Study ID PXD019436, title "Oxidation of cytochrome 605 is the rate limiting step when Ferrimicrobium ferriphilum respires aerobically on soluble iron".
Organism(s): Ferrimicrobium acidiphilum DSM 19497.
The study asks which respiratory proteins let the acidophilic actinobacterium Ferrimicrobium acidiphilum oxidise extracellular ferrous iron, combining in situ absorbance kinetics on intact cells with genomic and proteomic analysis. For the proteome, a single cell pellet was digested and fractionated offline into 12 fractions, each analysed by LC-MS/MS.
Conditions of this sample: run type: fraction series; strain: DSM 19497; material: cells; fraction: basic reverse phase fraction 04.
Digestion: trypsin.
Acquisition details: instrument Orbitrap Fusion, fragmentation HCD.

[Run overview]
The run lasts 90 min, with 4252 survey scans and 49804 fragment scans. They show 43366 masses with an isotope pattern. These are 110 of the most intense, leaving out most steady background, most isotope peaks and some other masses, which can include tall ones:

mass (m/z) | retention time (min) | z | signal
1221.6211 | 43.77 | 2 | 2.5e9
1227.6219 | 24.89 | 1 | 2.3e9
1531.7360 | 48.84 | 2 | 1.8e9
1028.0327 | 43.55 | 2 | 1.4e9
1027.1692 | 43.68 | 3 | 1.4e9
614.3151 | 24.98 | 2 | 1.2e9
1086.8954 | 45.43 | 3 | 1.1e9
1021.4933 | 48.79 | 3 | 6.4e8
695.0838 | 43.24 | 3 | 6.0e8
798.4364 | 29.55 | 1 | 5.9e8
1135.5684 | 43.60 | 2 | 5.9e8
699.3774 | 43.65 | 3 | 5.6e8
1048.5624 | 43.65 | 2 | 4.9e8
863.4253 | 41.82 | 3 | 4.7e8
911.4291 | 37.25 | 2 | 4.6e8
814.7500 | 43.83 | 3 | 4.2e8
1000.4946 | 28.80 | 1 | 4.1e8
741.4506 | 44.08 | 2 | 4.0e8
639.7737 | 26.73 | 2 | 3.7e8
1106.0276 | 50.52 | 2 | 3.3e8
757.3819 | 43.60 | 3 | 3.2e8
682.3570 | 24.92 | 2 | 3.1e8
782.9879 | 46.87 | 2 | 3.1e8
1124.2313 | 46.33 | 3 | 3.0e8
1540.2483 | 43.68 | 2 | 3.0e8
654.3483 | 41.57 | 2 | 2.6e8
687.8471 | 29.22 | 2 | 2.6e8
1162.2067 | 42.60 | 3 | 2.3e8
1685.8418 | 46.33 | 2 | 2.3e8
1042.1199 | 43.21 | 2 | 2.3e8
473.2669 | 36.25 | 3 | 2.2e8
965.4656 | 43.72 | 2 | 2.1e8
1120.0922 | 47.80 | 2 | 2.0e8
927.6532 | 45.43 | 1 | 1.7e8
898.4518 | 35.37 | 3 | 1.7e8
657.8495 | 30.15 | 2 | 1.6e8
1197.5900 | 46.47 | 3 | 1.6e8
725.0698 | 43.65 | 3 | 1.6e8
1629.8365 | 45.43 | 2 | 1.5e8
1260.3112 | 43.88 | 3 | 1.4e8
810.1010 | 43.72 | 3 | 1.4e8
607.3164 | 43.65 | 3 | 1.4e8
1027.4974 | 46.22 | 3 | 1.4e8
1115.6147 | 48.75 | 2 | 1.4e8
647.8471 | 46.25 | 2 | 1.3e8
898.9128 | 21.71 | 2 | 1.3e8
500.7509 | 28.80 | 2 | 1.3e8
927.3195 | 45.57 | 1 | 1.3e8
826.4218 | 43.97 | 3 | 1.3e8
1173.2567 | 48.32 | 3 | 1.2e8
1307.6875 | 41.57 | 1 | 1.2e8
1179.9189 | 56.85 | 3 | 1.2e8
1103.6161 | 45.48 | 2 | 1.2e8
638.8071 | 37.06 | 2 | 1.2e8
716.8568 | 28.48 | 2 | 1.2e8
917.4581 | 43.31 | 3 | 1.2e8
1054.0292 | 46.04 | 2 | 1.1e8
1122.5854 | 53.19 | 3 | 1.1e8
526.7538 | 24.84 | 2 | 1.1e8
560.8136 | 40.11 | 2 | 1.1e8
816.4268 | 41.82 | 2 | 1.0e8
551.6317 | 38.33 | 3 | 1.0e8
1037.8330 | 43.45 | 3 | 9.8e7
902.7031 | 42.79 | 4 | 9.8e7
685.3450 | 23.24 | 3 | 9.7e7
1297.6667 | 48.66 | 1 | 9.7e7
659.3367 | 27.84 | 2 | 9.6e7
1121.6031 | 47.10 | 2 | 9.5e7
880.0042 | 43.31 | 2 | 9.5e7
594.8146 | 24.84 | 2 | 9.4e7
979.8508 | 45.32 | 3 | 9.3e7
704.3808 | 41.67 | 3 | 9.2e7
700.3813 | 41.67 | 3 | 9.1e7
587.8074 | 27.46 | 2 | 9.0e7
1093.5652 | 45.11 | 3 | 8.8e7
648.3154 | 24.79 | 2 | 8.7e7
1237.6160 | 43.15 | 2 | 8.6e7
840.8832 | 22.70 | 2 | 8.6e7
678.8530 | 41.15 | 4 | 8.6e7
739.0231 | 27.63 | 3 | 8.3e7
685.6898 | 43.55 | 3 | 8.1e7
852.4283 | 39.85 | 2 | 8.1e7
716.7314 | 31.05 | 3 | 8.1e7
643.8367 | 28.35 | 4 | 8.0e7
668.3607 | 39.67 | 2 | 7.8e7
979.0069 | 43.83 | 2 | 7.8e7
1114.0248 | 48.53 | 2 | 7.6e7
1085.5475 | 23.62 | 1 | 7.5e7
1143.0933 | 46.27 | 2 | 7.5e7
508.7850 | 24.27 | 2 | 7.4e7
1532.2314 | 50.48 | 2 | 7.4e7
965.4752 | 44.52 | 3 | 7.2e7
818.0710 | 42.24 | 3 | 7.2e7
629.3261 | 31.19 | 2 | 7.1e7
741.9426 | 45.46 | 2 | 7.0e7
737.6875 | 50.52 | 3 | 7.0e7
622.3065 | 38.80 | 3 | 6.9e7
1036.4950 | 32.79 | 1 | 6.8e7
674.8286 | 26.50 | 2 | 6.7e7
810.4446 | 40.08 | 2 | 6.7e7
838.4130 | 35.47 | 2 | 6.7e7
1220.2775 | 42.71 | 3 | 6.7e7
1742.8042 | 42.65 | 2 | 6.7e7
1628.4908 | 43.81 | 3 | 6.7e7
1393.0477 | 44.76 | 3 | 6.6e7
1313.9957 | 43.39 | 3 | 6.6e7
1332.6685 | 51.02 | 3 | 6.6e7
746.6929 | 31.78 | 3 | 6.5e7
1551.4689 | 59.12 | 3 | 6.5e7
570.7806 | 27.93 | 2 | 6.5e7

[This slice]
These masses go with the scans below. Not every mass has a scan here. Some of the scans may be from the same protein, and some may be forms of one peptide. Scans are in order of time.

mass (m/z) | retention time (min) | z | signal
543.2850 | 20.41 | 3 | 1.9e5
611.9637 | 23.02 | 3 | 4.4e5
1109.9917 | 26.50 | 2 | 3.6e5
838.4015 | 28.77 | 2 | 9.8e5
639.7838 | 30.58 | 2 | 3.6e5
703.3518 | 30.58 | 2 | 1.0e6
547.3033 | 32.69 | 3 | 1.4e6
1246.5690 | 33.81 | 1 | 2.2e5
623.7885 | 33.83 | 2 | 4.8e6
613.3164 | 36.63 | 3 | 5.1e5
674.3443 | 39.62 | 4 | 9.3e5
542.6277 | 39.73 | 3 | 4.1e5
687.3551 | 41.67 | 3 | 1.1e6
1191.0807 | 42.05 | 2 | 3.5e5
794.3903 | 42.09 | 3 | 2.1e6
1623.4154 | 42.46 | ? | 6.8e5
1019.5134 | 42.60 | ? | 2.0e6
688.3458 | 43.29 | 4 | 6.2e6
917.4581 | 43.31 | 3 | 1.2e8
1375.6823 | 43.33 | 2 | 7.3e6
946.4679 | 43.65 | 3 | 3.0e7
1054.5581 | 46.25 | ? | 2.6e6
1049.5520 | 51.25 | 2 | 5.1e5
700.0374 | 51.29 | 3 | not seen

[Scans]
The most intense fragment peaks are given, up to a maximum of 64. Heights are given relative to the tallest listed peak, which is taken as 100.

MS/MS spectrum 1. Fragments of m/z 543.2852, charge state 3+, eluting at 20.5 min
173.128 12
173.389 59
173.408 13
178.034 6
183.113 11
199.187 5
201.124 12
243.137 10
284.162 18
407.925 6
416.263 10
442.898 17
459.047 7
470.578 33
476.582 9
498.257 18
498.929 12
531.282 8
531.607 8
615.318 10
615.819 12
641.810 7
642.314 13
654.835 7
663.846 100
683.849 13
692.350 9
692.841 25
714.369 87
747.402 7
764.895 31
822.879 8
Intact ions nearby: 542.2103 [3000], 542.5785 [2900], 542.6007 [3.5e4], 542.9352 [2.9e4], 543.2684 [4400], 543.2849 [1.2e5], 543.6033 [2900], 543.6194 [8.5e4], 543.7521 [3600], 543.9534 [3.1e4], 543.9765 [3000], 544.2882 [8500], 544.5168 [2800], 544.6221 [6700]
Peak identities:
* 416.263 = y3
* 615.318 = y10++
* 663.846 = y11++
* 442.898 = y11+++
* 714.369 = y12++
* 476.582 = y12+++
* 764.895 = y13++
* 201.124 = b2
* 183.113 = b2-H2O
* 284.162 = b3-H2O
* 654.835 = b12-NH3++
* 173.128 = a2
* 615.819 = y10++ isotope
Best candidate: VTTPTREPSQDLQR
Confidence: fairly confident, 90%

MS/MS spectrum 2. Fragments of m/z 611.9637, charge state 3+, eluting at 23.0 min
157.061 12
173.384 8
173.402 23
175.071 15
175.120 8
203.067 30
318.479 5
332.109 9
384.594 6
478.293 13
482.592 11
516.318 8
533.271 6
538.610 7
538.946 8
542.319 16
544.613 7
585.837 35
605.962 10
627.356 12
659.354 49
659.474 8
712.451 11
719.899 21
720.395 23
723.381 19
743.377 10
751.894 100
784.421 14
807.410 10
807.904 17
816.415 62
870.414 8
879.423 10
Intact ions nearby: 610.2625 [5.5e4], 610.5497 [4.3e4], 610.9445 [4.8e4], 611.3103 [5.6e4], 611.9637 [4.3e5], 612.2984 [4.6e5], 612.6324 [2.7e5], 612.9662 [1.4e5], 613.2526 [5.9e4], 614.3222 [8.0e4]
Peak identities:
* 175.120 = y1
* 516.318 = y4
* 478.293 = y8++
* 542.319 = y9++
* 585.837 = y10++
* 659.354 = y11++
* 723.381 = y12++
* 751.894 = y13++
* 816.415 = y14++
* 544.613 = y14+++
* 203.067 = b2
* 332.109 = b3
* 627.356 = y11-CH4SO++
* 719.899 = y13-CH4SO++
* 743.377 = y13-NH3++
* 784.421 = y14-CH4SO++
* 807.410 = y14-H2O++
* 807.904 = y14-NH3++
* 175.071 = a2
* 605.962 = precursor-H2O+++
* 720.395 = y13-CH4SO++ isotope
Best candidate: SDEGQM(ox)SQSRPVLIDR
Confidence: confident, 99%

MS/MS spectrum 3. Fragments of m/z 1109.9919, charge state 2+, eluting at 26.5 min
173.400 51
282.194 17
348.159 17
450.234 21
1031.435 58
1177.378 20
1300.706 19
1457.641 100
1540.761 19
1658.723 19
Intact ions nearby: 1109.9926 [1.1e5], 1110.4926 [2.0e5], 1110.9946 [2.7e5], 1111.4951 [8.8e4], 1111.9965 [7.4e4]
Peak identities:
* 450.234 = y4
* 1031.435 = y9
* 1457.641 = y13
* 1658.723 = y15
* 348.159 = b3
Best candidate: TVM(ox)VNSNPETVSTDYDTSSR
Confidence: fairly confident, 90%

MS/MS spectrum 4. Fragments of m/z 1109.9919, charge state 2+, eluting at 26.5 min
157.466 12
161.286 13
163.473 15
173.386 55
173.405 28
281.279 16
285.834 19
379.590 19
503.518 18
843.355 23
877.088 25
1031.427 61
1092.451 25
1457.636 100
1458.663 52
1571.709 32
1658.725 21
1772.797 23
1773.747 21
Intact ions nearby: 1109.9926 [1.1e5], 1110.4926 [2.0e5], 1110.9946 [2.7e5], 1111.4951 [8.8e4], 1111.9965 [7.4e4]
The same precursor as scan 3 and at about the same time. Recurring here: that scan's y9, y13 and y15.
Peak identities:
* 843.355 = y7
* 1031.427 = y9
* 1457.636 = y13
* 1571.709 = y14
* 1658.725 = y15
* 1772.797 = y16
Best candidate: TVM(ox)VNSNPETVSTDYDTSSR
Confidence: fairly confident, 90%

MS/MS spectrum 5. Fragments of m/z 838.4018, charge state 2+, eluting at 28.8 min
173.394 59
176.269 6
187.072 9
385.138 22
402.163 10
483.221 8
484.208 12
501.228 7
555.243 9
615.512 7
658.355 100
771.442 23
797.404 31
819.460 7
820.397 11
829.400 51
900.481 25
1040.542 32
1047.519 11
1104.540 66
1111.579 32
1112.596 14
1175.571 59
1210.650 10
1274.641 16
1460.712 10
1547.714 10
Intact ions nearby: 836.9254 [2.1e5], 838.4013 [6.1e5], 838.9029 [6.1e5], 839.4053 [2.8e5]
Peak identities:
* 658.355 = y6
* 771.442 = y7
* 900.481 = y8
* 1047.519 = y9
* 1104.540 = y10
* 1175.571 = y11
* 1274.641 = y12
* 1460.712 = y14
* 402.163 = b4
* 501.228 = b5
* 1040.542 = y10-CH4SO
* 1111.579 = y11-CH4SO
* 1210.650 = y12-CH4SO
* 385.138 = b4-NH3
* 483.221 = b5-H2O
* 484.208 = b5-NH3
* 555.243 = b6-NH3
* 829.400 = precursor-H2O++
* 187.072 = int GE
Best candidate: QSGEVAGM(ox)ELPSGLER
Confidence: confident, 99%

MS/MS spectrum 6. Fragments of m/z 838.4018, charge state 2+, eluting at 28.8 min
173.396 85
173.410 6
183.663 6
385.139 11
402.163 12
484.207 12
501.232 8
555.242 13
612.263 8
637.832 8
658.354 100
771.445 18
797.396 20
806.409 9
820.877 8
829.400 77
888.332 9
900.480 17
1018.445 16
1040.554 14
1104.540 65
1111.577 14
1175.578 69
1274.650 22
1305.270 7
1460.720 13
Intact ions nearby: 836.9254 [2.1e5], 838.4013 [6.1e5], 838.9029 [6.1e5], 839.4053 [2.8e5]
The same precursor as scan 5 and at about the same time. Recurring here: that scan's b5, y6, y7, y8, y10, y11, y12 and y14.
Peak identities:
* 658.354 = y6
* 771.445 = y7
* 900.480 = y8
* 1104.540 = y10
* 1175.578 = y11
* 1274.650 = y12
* 637.832 = y12++
* 1460.720 = y14
* 402.163 = b4
* 501.232 = b5
* 1018.445 = b10
* 1111.577 = y11-CH4SO
* 385.139 = b4-NH3
* 484.207 = b5-NH3
* 555.242 = b6-NH3
* 612.263 = b7-NH3
* 888.332 = b9-NH3
* 806.409 = precursor-CH4SO++
* 829.400 = precursor-H2O++
Best candidate: QSGEVAGM(ox)ELPSGLER
Confidence: fairly confident, 90%

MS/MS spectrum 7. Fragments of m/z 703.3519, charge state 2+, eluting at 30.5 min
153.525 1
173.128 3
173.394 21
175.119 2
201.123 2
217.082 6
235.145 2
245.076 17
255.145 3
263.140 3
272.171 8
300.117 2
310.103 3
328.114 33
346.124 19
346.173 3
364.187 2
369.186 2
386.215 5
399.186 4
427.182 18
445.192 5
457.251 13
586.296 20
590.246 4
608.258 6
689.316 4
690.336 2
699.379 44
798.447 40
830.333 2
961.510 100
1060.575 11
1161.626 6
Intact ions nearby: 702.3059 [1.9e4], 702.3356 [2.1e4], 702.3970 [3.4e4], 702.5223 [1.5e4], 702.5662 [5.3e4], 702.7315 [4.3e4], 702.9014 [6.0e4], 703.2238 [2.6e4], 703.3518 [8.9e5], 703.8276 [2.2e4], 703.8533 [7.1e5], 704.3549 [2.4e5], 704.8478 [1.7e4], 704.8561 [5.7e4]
Peak identities:
* 175.119 = y1
* 272.171 = y2
* 386.215 = y3
* 457.251 = y4
* 586.296 = y5
* 699.379 = y6
* 798.447 = y7
* 961.510 = y8
* 1060.575 = y9
* 1161.626 = y10
* 245.076 = b2
* 346.124 = b3
* 445.192 = b4
* 608.258 = b5
* 255.145 = y2-NH3
* 369.186 = y3-NH3
* 328.114 = b3-H2O
* 427.182 = b4-H2O
* 590.246 = b5-H2O
* 689.316 = b6-H2O
* 217.082 = a2
* 173.128 = int TV-CO
* 201.123 = int TV
* 235.145 = int VY-CO
* 263.140 = int VY
* 346.173 = int TVY-H2O
* 364.187 = int TVY
Best candidate: DETVYVIEANPR
Confidence: confident, 99%

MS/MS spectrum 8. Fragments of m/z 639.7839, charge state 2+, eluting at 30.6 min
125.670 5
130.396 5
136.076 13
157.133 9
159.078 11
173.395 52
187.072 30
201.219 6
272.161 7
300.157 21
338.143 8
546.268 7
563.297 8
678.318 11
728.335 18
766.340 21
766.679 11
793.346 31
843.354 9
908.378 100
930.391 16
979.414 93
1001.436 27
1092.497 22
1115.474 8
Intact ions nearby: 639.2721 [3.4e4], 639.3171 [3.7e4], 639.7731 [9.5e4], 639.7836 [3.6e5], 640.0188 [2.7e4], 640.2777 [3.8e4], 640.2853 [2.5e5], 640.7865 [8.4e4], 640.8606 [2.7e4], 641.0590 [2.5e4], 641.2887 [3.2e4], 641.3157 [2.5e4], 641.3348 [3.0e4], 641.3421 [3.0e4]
Peak identities:
* 563.297 = y4
* 678.318 = y5
* 793.346 = y6
* 908.378 = y7
* 979.414 = y8
* 1092.497 = y9
* 187.072 = b2
* 300.157 = b3
* 546.268 = y4-NH3
* 159.078 = a2
* 272.161 = a3
Best candidate: GELADDDW(diox)LGR
Confidence: fairly confident, 85%

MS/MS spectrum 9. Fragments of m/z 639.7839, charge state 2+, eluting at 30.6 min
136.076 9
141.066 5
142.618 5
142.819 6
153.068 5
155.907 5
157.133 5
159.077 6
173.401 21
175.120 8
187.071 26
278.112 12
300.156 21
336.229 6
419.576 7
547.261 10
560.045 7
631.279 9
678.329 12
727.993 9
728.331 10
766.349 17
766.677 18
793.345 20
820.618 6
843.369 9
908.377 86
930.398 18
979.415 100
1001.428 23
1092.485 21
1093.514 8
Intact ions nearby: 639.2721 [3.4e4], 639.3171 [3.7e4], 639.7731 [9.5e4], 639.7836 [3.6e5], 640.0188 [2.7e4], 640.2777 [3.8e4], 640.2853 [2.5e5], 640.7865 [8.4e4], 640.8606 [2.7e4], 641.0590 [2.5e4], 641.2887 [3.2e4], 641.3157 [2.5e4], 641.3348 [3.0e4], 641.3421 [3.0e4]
The same precursor as scan 8 and at about the same time. Shared peaks include scan 8's b2, b3, y5, y6, y7, y8 and y9.
Peak identities:
* 175.120 = y1
* 678.329 = y5
* 793.345 = y6
* 908.377 = y7
* 979.415 = y8
* 1092.485 = y9
* 187.071 = b2
* 300.156 = b3
* 159.077 = a2
* 631.279 = precursor-NH3++
Best candidate: GELADDDW(diox)LGR
Confidence: fairly confident, 85%

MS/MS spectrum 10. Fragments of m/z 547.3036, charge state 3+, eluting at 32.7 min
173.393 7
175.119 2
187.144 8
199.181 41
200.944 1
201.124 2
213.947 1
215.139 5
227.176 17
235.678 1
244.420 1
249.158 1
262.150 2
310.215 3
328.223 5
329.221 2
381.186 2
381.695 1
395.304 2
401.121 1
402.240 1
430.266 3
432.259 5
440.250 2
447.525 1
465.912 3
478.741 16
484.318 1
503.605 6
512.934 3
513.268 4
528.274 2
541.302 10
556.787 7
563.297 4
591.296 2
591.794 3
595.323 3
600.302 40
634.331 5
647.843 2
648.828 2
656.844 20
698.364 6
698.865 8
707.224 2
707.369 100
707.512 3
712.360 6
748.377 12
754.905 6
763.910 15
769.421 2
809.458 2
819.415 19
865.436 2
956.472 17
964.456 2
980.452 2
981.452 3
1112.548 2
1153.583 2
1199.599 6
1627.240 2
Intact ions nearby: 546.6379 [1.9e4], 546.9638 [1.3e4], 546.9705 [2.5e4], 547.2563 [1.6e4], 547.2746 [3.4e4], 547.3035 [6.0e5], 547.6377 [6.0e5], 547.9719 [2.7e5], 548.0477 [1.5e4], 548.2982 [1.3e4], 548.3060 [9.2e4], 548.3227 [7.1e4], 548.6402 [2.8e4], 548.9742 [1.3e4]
Peak identities:
* 175.119 = y1
* 262.150 = y2
* 432.259 = y4
* 563.297 = y5
* 634.331 = y6
* 748.377 = y7
* 819.415 = y8
* 956.472 = y9
* 478.741 = y9++
* 528.274 = y10++
* 556.787 = y11++
* 1199.599 = y12
* 600.302 = y12++
* 656.844 = y13++
* 707.369 = y14++
* 763.910 = y15++
* 227.176 = b2
* 328.223 = b3
* 591.296 = y12-H2O++
* 591.794 = y12-NH3++
* 647.843 = y13-H2O++
* 698.364 = y14-H2O++
* 754.905 = y15-H2O++
* 310.215 = b3-H2O
* 402.240 = b8-H2O++
* 199.181 = a2
* 541.302 = precursor-H2O+++
* 187.144 = int LT-CO
* 201.124 = int LS
* 215.139 = int LT
* 381.186 = int SGVH
* 698.865 = y14-H2O++ isotope
Best candidate: LLTLSGVHANAMGISR
Confidence: confident, 99%

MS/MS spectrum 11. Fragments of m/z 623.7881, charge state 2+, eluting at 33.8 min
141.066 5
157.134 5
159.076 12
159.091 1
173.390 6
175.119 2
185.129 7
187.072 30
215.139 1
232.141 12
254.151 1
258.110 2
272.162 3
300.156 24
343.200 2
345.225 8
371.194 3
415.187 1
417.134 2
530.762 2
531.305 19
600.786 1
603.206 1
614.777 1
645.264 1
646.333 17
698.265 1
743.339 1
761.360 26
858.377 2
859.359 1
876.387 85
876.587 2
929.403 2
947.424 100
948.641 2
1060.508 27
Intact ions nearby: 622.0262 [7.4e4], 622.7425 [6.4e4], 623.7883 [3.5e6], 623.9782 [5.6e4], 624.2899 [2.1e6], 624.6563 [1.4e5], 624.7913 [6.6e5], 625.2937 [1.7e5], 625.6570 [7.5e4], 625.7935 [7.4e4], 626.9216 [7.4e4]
Against scan 8, the neutral mass is about 31.99 Da lighter. Shared peaks include scan 8's b2 and b3. Shifted by that mass: scan 8's y4 to 531.305, y5 to 646.333, y6 to 761.360, y7 to 876.387, y8 to 947.424.
Peak identities:
* 175.119 = y1
* 232.141 = y2
* 345.225 = y3
* 531.305 = y4
* 646.333 = y5
* 761.360 = y6
* 876.387 = y7
* 947.424 = y8
* 1060.508 = y9
* 530.762 = y9++
* 187.072 = b2
* 300.156 = b3
* 371.194 = b4
* 858.377 = y7-H2O
* 859.359 = y7-NH3
* 698.265 = b7-H2O
* 159.076 = a2
* 272.162 = a3
* 343.200 = a4
* 157.134 = int LA-CO
* 185.129 = int LA
* 159.091 = imm(W)
Best candidate: GELADDDWLGR
Confidence: confident, 99%

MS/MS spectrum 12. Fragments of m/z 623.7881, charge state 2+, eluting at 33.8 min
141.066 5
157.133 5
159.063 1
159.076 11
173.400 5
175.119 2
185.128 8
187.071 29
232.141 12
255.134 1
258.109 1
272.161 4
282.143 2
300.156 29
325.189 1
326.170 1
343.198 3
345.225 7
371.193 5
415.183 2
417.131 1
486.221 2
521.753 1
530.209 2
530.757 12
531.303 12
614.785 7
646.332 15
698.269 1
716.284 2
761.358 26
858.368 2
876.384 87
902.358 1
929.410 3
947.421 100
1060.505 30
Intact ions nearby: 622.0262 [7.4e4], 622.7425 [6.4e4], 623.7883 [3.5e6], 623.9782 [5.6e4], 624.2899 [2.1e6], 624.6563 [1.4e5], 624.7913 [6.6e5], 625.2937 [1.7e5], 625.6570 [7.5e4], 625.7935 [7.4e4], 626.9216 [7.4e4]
Same precursor as scan 11 and at about the same time. The peaks in common include that scan's y3, y4, y5, y6, y7, y8, y9 and y9++.
Peak identities:
* 175.119 = y1
* 232.141 = y2
* 345.225 = y3
* 531.303 = y4
* 646.332 = y5
* 761.358 = y6
* 876.384 = y7
* 947.421 = y8
* 1060.505 = y9
* 530.757 = y9++
* 187.071 = b2
* 300.156 = b3
* 371.193 = b4
* 486.221 = b5
* 902.358 = b8
* 858.368 = y7-H2O
* 929.410 = y8-H2O
* 521.753 = y9-H2O++
* 282.143 = b3-H2O
* 698.269 = b7-H2O
* 159.076 = a2
* 272.161 = a3
* 343.198 = a4
* 614.785 = precursor-H2O++
* 157.133 = int LA-CO
* 185.128 = int LA
* 415.183 = int LADD
Best candidate: GELADDDWLGR
Confidence: confident, 99%

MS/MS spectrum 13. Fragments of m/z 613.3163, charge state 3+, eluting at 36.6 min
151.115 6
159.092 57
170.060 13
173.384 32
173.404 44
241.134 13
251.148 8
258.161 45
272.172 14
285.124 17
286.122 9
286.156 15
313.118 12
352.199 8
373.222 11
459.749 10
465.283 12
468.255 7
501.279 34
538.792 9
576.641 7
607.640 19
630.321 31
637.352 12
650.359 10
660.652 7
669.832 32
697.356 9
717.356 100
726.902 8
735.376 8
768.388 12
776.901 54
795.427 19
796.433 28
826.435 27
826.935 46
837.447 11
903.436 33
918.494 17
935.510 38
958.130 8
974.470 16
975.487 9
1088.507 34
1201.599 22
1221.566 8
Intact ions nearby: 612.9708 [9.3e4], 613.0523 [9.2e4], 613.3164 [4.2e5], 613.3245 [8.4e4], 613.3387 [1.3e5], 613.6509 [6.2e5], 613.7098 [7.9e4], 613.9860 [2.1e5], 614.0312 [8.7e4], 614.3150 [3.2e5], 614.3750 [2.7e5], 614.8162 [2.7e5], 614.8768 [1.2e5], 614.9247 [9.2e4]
Peak identities:
* 272.172 = y2
* 373.222 = y3
* 501.279 = y4
* 630.321 = y5
* 717.356 = y6
* 903.436 = y7
* 974.470 = y8
* 1088.507 = y9
* 1201.599 = y10
* 669.832 = y11++
* 776.901 = y13++
* 826.435 = y14++
* 286.156 = b2
* 637.352 = b5
* 935.510 = b8
* 468.255 = b8++
* 768.388 = y13-NH3++
* 918.494 = b8-NH3
* 459.749 = b8-NH3++
* 258.161 = a2
* 607.640 = precursor-NH3+++
* 352.199 = int TLH
* 465.283 = int TLHL
* 159.092 = imm(W)
* 826.935 = y14++ isotope
Best candidate: WVTLHLNAWSEQTPR
Confidence: confident, 99%

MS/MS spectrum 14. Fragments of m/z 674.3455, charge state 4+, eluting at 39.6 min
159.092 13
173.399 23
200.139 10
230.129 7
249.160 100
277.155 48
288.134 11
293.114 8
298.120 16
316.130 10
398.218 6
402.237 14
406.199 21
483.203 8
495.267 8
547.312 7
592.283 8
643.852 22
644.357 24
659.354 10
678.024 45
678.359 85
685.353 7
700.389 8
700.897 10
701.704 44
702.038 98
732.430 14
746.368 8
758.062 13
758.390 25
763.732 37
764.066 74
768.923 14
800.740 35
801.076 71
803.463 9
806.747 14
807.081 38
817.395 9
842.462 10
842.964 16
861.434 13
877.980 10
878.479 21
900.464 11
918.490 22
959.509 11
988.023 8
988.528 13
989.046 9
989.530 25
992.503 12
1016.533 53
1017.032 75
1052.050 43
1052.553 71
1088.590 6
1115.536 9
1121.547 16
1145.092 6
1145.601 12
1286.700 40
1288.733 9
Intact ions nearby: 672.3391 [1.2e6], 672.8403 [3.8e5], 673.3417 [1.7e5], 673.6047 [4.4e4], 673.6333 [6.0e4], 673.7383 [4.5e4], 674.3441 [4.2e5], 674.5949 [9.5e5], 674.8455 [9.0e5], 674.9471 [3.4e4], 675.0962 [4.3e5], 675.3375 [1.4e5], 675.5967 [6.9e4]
Peak identities:
* 547.312 = y5
* 732.430 = y7
* 803.463 = y8
* 402.237 = y8++
* 918.490 = y9
* 989.530 = y10
* 495.267 = y10++
* 1088.590 = y11
* 1286.700 = y13
* 643.852 = y13++
* 700.389 = y14++
* 768.923 = y15++
* 842.462 = y16++
* 877.980 = y17++
* 959.509 = y18++
* 988.023 = y19++
* 1016.533 = y20++
* 678.024 = y20+++
* 1052.050 = y21++
* 701.704 = y21+++
* 1145.092 = y22++
* 763.732 = y22+++
* 806.747 = y23+++
* 277.155 = b2
* 406.199 = b3
* 592.283 = b4
* 249.160 = a2
* 288.134 = int EW-CO
* 293.114 = int YE
* 298.120 = int EW-H2O
* 316.130 = int EW
* 398.218 = int FHL
* 159.092 = imm(W)
* 644.357 = y13++ isotope
* 678.359 = y20+++ isotope
* 700.897 = y14++ isotope
* 702.038 = y21+++ isotope
* 764.066 = y22+++ isotope
* 807.081 = y23+++ isotope
* 842.964 = y16++ isotope
* 988.528 = y19++ isotope
* 1017.032 = y20++ isotope
* 1052.553 = y21++ isotope
* 1145.601 = y22++ isotope
Best candidate: LYEWAGGYAFHLPTVADAGKIEASK
Confidence: confident, 99%

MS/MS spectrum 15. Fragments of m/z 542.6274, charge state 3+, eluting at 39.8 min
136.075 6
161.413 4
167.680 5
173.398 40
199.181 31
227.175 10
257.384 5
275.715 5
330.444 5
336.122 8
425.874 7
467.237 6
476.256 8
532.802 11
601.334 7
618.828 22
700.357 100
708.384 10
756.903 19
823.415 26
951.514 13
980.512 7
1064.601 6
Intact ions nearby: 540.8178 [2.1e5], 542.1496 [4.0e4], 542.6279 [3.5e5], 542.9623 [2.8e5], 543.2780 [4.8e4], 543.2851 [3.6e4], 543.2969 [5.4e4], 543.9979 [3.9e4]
Peak identities:
* 708.384 = y5
* 823.415 = y6
* 951.514 = y7
* 476.256 = y7++
* 1064.601 = y8
* 532.802 = y8++
* 618.828 = y10++
* 700.357 = y11++
* 756.903 = y12++
* 227.175 = b2
* 199.181 = a2
* 336.122 = int YGD
* 136.075 = imm(Y)
Best candidate: LLYGDLKDWYLAR
Confidence: confident, 99%

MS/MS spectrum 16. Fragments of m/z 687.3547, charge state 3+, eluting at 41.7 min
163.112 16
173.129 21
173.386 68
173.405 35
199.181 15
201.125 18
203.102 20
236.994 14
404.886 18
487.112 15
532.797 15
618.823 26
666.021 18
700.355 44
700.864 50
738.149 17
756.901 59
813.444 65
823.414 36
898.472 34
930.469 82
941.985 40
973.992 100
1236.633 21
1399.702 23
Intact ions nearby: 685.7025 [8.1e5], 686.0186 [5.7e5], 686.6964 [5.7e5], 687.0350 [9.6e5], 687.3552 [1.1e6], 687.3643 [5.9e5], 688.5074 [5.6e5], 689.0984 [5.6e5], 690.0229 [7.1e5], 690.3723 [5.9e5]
Compared with scan 15, the neutral mass is about 434.18 Da heavier. The peaks in common include that scan's y6, y8++, y10++, y11++ and y12++.
Peak identities:
* 823.414 = y6
* 532.797 = y8++
* 1236.633 = y10
* 618.823 = y10++
* 1399.702 = y11
* 700.355 = y11++
* 756.901 = y12++
* 813.444 = y13++
* 930.469 = y15++
* 973.992 = y16++
* 201.125 = b2
* 898.472 = y15-CH4SO++
* 941.985 = y16-CH4SO++
* 173.129 = a2
* 666.021 = precursor-CH4SO+++
Best candidate: ISSM(ox)LLYGDLKDWYLAR
Confidence: confident, 99%

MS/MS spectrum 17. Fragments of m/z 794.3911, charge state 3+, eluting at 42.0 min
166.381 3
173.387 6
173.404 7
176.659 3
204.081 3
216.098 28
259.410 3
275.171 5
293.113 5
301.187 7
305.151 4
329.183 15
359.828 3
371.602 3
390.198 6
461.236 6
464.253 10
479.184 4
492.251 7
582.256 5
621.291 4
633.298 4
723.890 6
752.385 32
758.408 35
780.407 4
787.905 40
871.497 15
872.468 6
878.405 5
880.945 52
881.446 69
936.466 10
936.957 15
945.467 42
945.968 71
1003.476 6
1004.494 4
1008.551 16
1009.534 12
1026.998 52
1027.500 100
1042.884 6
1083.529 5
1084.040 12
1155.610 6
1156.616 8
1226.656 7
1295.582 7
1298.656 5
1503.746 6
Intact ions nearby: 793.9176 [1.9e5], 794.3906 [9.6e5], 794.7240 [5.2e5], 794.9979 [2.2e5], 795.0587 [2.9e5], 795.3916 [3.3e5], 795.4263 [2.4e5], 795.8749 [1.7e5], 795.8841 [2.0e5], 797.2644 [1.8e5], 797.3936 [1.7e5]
Peak identities:
* 275.171 = y3
* 390.198 = y4
* 461.236 = y5
* 758.408 = y8
* 871.497 = y9
* 1008.551 = y10
* 1155.610 = y11
* 1226.656 = y12
* 1503.746 = y15
* 752.385 = y15++
* 787.905 = y16++
* 880.945 = y17++
* 945.467 = y18++
* 1026.998 = y19++
* 1083.529 = y20++
* 216.098 = b3
* 329.183 = b4
* 492.251 = b5
* 621.291 = b6
* 878.405 = b8
* 936.466 = y18-H2O++
* 936.957 = y18-NH3++
* 301.187 = a4
* 464.253 = a5
* 293.113 = int YE
* 881.446 = y17++ isotope
* 945.968 = y18++ isotope
* 1027.500 = y19++ isotope
* 1084.040 = y20++ isotope
* 1156.616 = y11 isotope
Best candidate: SGALYEWAGGYAFHLPTVADAGK
Confidence: confident, 99%

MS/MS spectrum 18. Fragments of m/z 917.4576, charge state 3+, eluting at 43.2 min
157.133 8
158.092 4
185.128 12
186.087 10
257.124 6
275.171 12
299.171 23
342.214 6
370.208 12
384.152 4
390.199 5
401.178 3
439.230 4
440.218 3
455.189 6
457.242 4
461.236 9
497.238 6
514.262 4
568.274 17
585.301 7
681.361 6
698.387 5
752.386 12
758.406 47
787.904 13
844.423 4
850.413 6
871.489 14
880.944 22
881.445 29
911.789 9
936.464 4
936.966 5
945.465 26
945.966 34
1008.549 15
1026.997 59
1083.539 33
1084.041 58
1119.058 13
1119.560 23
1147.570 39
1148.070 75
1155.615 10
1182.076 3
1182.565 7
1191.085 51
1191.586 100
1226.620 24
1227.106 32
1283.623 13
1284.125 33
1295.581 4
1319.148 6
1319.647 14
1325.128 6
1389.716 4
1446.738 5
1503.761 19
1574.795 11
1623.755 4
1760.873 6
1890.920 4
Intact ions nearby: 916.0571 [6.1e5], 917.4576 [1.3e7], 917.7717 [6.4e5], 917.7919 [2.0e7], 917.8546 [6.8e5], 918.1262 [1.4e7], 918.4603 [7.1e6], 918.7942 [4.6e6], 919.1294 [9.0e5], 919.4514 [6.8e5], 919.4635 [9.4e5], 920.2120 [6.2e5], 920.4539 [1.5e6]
Relative to scan 17, this peptide measures about 369.20 Da heavier. Recurring here: scan 17's y11, y15, y15++, y16++, y17++, y18++, y19++ and y20++. Moved by the same mass: scan 17's b3 to 585.301 (b7 here), b4 to 698.387 (b8 here).
Peak identities:
* 275.171 = y3
* 390.199 = y4
* 461.236 = y5
* 758.406 = y8
* 871.489 = y9
* 1008.549 = y10
* 1155.615 = y11
* 1389.716 = y13
* 1446.738 = y14
* 1503.761 = y15
* 752.386 = y15++
* 1574.795 = y16
* 787.904 = y16++
* 1760.873 = y17
* 880.944 = y17++
* 945.465 = y18++
* 1026.997 = y19++
* 1083.539 = y20++
* 1119.058 = y21++
* 1147.570 = y22++
* 1191.085 = y23++
* 1283.623 = y25++
* 1319.148 = y26++
* 185.128 = b2
* 299.171 = b3
* 370.208 = b4
* 457.242 = b5
* 514.262 = b6
* 585.301 = b7
* 698.387 = b8
* 936.464 = y18-H2O++
* 1182.076 = y23-H2O++
* 1182.565 = y23-NH3++
* 439.230 = b5-H2O
* 440.218 = b5-NH3
* 497.238 = b6-NH3
* 568.274 = b7-NH3
* 681.361 = b8-NH3
* 844.423 = b9-NH3
* 157.133 = a2
* 342.214 = a4
* 911.789 = precursor-NH3+++
* 158.092 = int AN-CO
* 186.087 = int AN
* 257.124 = int ANA
* 881.445 = y17++ isotope
* 936.966 = y18-H2O++ isotope
* 945.966 = y18++ isotope
* 1084.041 = y20++ isotope
* 1119.560 = y21++ isotope
* 1148.070 = y22++ isotope
* 1191.586 = y23++ isotope
* 1284.125 = y25++ isotope
* 1319.647 = y26++ isotope
Best candidate: IANASGALYEWAGGYAFHLPTVADAGK
Confidence: confident, 99%

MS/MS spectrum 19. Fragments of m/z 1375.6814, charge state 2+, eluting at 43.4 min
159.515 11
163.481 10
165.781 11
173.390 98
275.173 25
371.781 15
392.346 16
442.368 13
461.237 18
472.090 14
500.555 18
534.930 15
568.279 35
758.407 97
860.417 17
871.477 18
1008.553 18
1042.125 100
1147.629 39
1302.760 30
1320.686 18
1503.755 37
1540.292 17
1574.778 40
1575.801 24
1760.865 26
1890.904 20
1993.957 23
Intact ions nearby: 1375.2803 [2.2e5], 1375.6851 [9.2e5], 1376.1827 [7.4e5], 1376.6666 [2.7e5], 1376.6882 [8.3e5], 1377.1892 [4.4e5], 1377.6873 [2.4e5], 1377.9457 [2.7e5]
The same neutral mass as scan 18, in a different charge state and at about the same time. Recurring here: that scan's y3, y5, y8, y9, y10, y15, y16 and y17.
Peak identities:
* 275.173 = y3
* 461.237 = y5
* 758.407 = y8
* 871.477 = y9
* 1008.553 = y10
* 1503.755 = y15
* 1574.778 = y16
* 1760.865 = y17
* 568.279 = b7-NH3
Best candidate: IANASGALYEWAGGYAFHLPTVADAGK
Confidence: fairly confident, 90%

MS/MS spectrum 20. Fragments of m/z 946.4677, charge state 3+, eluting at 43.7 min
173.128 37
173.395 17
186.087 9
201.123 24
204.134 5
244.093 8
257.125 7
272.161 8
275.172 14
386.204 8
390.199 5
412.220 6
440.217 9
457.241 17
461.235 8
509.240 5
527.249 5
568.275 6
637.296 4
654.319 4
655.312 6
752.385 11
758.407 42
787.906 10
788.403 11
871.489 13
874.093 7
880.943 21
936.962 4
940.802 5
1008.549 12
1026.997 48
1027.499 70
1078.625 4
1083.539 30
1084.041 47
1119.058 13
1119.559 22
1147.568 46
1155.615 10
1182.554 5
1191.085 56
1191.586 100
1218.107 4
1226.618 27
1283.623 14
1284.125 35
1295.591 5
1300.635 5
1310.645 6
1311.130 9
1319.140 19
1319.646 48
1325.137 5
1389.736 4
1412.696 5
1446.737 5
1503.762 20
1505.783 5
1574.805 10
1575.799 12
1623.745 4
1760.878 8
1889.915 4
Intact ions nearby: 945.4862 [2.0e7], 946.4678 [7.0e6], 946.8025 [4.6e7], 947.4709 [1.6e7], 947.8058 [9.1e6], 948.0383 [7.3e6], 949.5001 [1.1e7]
Against scan 18, this peptide measures about 87.03 Da heavier. The peaks in common include that scan's y17++, y19++, y20++, y21++, y22++, y23++, y25++ and y26++. Moved by the same mass: scan 18's b2 to 272.161 (b3 here), b3 to 386.204 (b4 here), b4 to 457.241 (b5 here).
Peak identities:
* 204.134 = y2
* 275.172 = y3
* 390.199 = y4
* 461.235 = y5
* 758.407 = y8
* 871.489 = y9
* 1008.549 = y10
* 1155.615 = y11
* 1446.737 = y14
* 1503.762 = y15
* 752.385 = y15++
* 1574.805 = y16
* 787.906 = y16++
* 1760.878 = y17
* 880.943 = y17++
* 1889.915 = y18
* 1026.997 = y19++
* 1083.539 = y20++
* 1119.058 = y21++
* 1147.568 = y22++
* 1191.085 = y23++
* 1283.623 = y25++
* 1319.140 = y26++
* 201.123 = b2
* 272.161 = b3
* 386.204 = b4
* 457.241 = b5
* 440.217 = b5-NH3
* 527.249 = b6-NH3
* 654.319 = b8-H2O
* 655.312 = b8-NH3
* 173.128 = a2
* 940.802 = precursor-NH3+++
* 186.087 = int AN
* 244.093 = int DAG
* 257.125 = int ANA
* 788.403 = y16++ isotope
* 1027.499 = y19++ isotope
* 1084.041 = y20++ isotope
* 1119.559 = y21++ isotope
* 1191.586 = y23++ isotope
* 1284.125 = y25++ isotope
* 1319.646 = y26++ isotope
* 1575.799 = y16 isotope
Best candidate: SIANASGALYEWAGGYAFHLPTVADAGK
Confidence: confident, 99%

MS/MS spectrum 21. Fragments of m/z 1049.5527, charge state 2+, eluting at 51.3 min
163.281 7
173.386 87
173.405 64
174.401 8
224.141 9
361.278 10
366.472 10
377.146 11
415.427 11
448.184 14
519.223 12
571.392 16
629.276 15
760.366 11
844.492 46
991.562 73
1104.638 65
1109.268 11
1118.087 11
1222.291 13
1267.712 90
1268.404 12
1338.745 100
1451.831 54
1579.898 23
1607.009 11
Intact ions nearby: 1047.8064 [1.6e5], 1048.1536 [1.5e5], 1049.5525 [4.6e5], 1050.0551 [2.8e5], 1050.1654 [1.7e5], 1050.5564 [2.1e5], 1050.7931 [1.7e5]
Peak identities:
* 571.392 = y5
* 844.492 = y8
* 991.562 = y9
* 1104.638 = y10
* 1267.712 = y11
* 1338.745 = y12
* 1451.831 = y13
* 1579.898 = y14
* 448.184 = b5
* 519.223 = b6
* 760.366 = b8
* 629.276 = b7-H2O
* 377.146 = int GFGD
Best candidate: AGFGDAQLAYLFGTDLALVR
Confidence: fairly confident, 90%

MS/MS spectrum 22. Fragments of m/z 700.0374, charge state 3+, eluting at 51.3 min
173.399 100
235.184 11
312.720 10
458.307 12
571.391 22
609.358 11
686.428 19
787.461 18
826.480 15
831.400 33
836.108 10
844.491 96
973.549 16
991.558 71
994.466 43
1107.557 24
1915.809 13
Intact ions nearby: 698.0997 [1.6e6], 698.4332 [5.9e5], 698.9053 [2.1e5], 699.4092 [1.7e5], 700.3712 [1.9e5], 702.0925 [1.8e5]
Same neutral mass as scan 21, in a different charge state and at about the same time. Shared peaks include scan 21's y5, y8 and y9.
Peak identities:
* 458.307 = y4
* 571.391 = y5
* 686.428 = y6
* 787.461 = y7
* 844.491 = y8
* 991.558 = y9
* 831.400 = b9
* 994.466 = b10
* 1107.557 = b11
* 826.480 = y8-H2O
* 973.549 = y9-H2O
Best candidate: AGFGDAQLAYLFGTDLALVR
Confidence: fairly confident, 90%

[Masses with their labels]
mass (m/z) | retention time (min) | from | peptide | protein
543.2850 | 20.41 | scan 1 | VTTPTREPSQDLQR | pbpE
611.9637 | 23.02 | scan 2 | SDEGQM(ox)SQSRPVLIDR | carB
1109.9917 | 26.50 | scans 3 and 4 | TVM(ox)VNSNPETVSTDYDTSSR | carB
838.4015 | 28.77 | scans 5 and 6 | QSGEVAGM(ox)ELPSGLER | purC1
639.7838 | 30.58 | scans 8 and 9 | GELADDDW(diox)LGR | purC1
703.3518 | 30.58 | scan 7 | DETVYVIEANPR | carB
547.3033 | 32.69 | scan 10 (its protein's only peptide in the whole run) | LLTLSGVHANAMGISR | gloB1 (rests on one peptide)
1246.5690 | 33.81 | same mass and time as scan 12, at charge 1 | GELADDDWLGR | purC1
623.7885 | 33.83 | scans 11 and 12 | GELADDDWLGR | purC1
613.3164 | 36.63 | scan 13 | WVTLHLNAWSEQTPR | pbpE
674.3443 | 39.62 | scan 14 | LYEWAGGYAFHLPTVADAGKIEASK | Uncharacterized protein (A0A0D8FVC6)
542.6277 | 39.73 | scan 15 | LLYGDLKDWYLAR | purC1
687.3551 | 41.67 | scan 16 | ISSM(ox)LLYGDLKDWYLAR | purC1
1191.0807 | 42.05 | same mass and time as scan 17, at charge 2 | SGALYEWAGGYAFHLPTVADAGK | Uncharacterized protein (A0A0D8FVC6)
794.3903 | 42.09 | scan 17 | SGALYEWAGGYAFHLPTVADAGK | Uncharacterized protein (A0A0D8FVC6)
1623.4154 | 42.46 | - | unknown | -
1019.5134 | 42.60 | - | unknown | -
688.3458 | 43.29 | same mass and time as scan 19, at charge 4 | IANASGALYEWAGGYAFHLPTVADAGK | Uncharacterized protein (A0A0D8FVC6)
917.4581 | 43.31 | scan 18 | IANASGALYEWAGGYAFHLPTVADAGK | Uncharacterized protein (A0A0D8FVC6)
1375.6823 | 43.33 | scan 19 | IANASGALYEWAGGYAFHLPTVADAGK | Uncharacterized protein (A0A0D8FVC6)
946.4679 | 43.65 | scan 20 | SIANASGALYEWAGGYAFHLPTVADAGK | Uncharacterized protein (A0A0D8FVC6)
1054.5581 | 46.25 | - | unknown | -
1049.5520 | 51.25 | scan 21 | AGFGDAQLAYLFGTDLALVR | carB
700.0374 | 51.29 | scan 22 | AGFGDAQLAYLFGTDLALVR | carB

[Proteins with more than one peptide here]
- Scans 1 and 13: 2 peptides of Penicillin-binding protein 4 (pbpE, A0A0D8FQP7). These scans cover residues 267-281 and 383-396 of its 498 residues.
- Scans 2, 3, 4, 7, 21 and 22: 4 peptides of Carbamoyl phosphate synthase large chain (carB, A0A0D8FSU5). These scans cover residues 500-519, 600-619, 751-766 and 847-858 of its 1100 residues.
- Scans 5, 6, 8, 9, 11, 12, 15 and 16: 4 peptides of phosphoribosylaminoimidazolesuccinocarboxamide synthase (purC1, A0A0D8FWD6). These scans cover residues 119-134, 176-192 and 227-237 of its 302 residues.
- Scans 14, 17, 18, 19 and 20: 4 peptides of Uncharacterized protein (FEAC_09450, A0A0D8FVC6). These scans cover residues 642-674 of its 888 residues.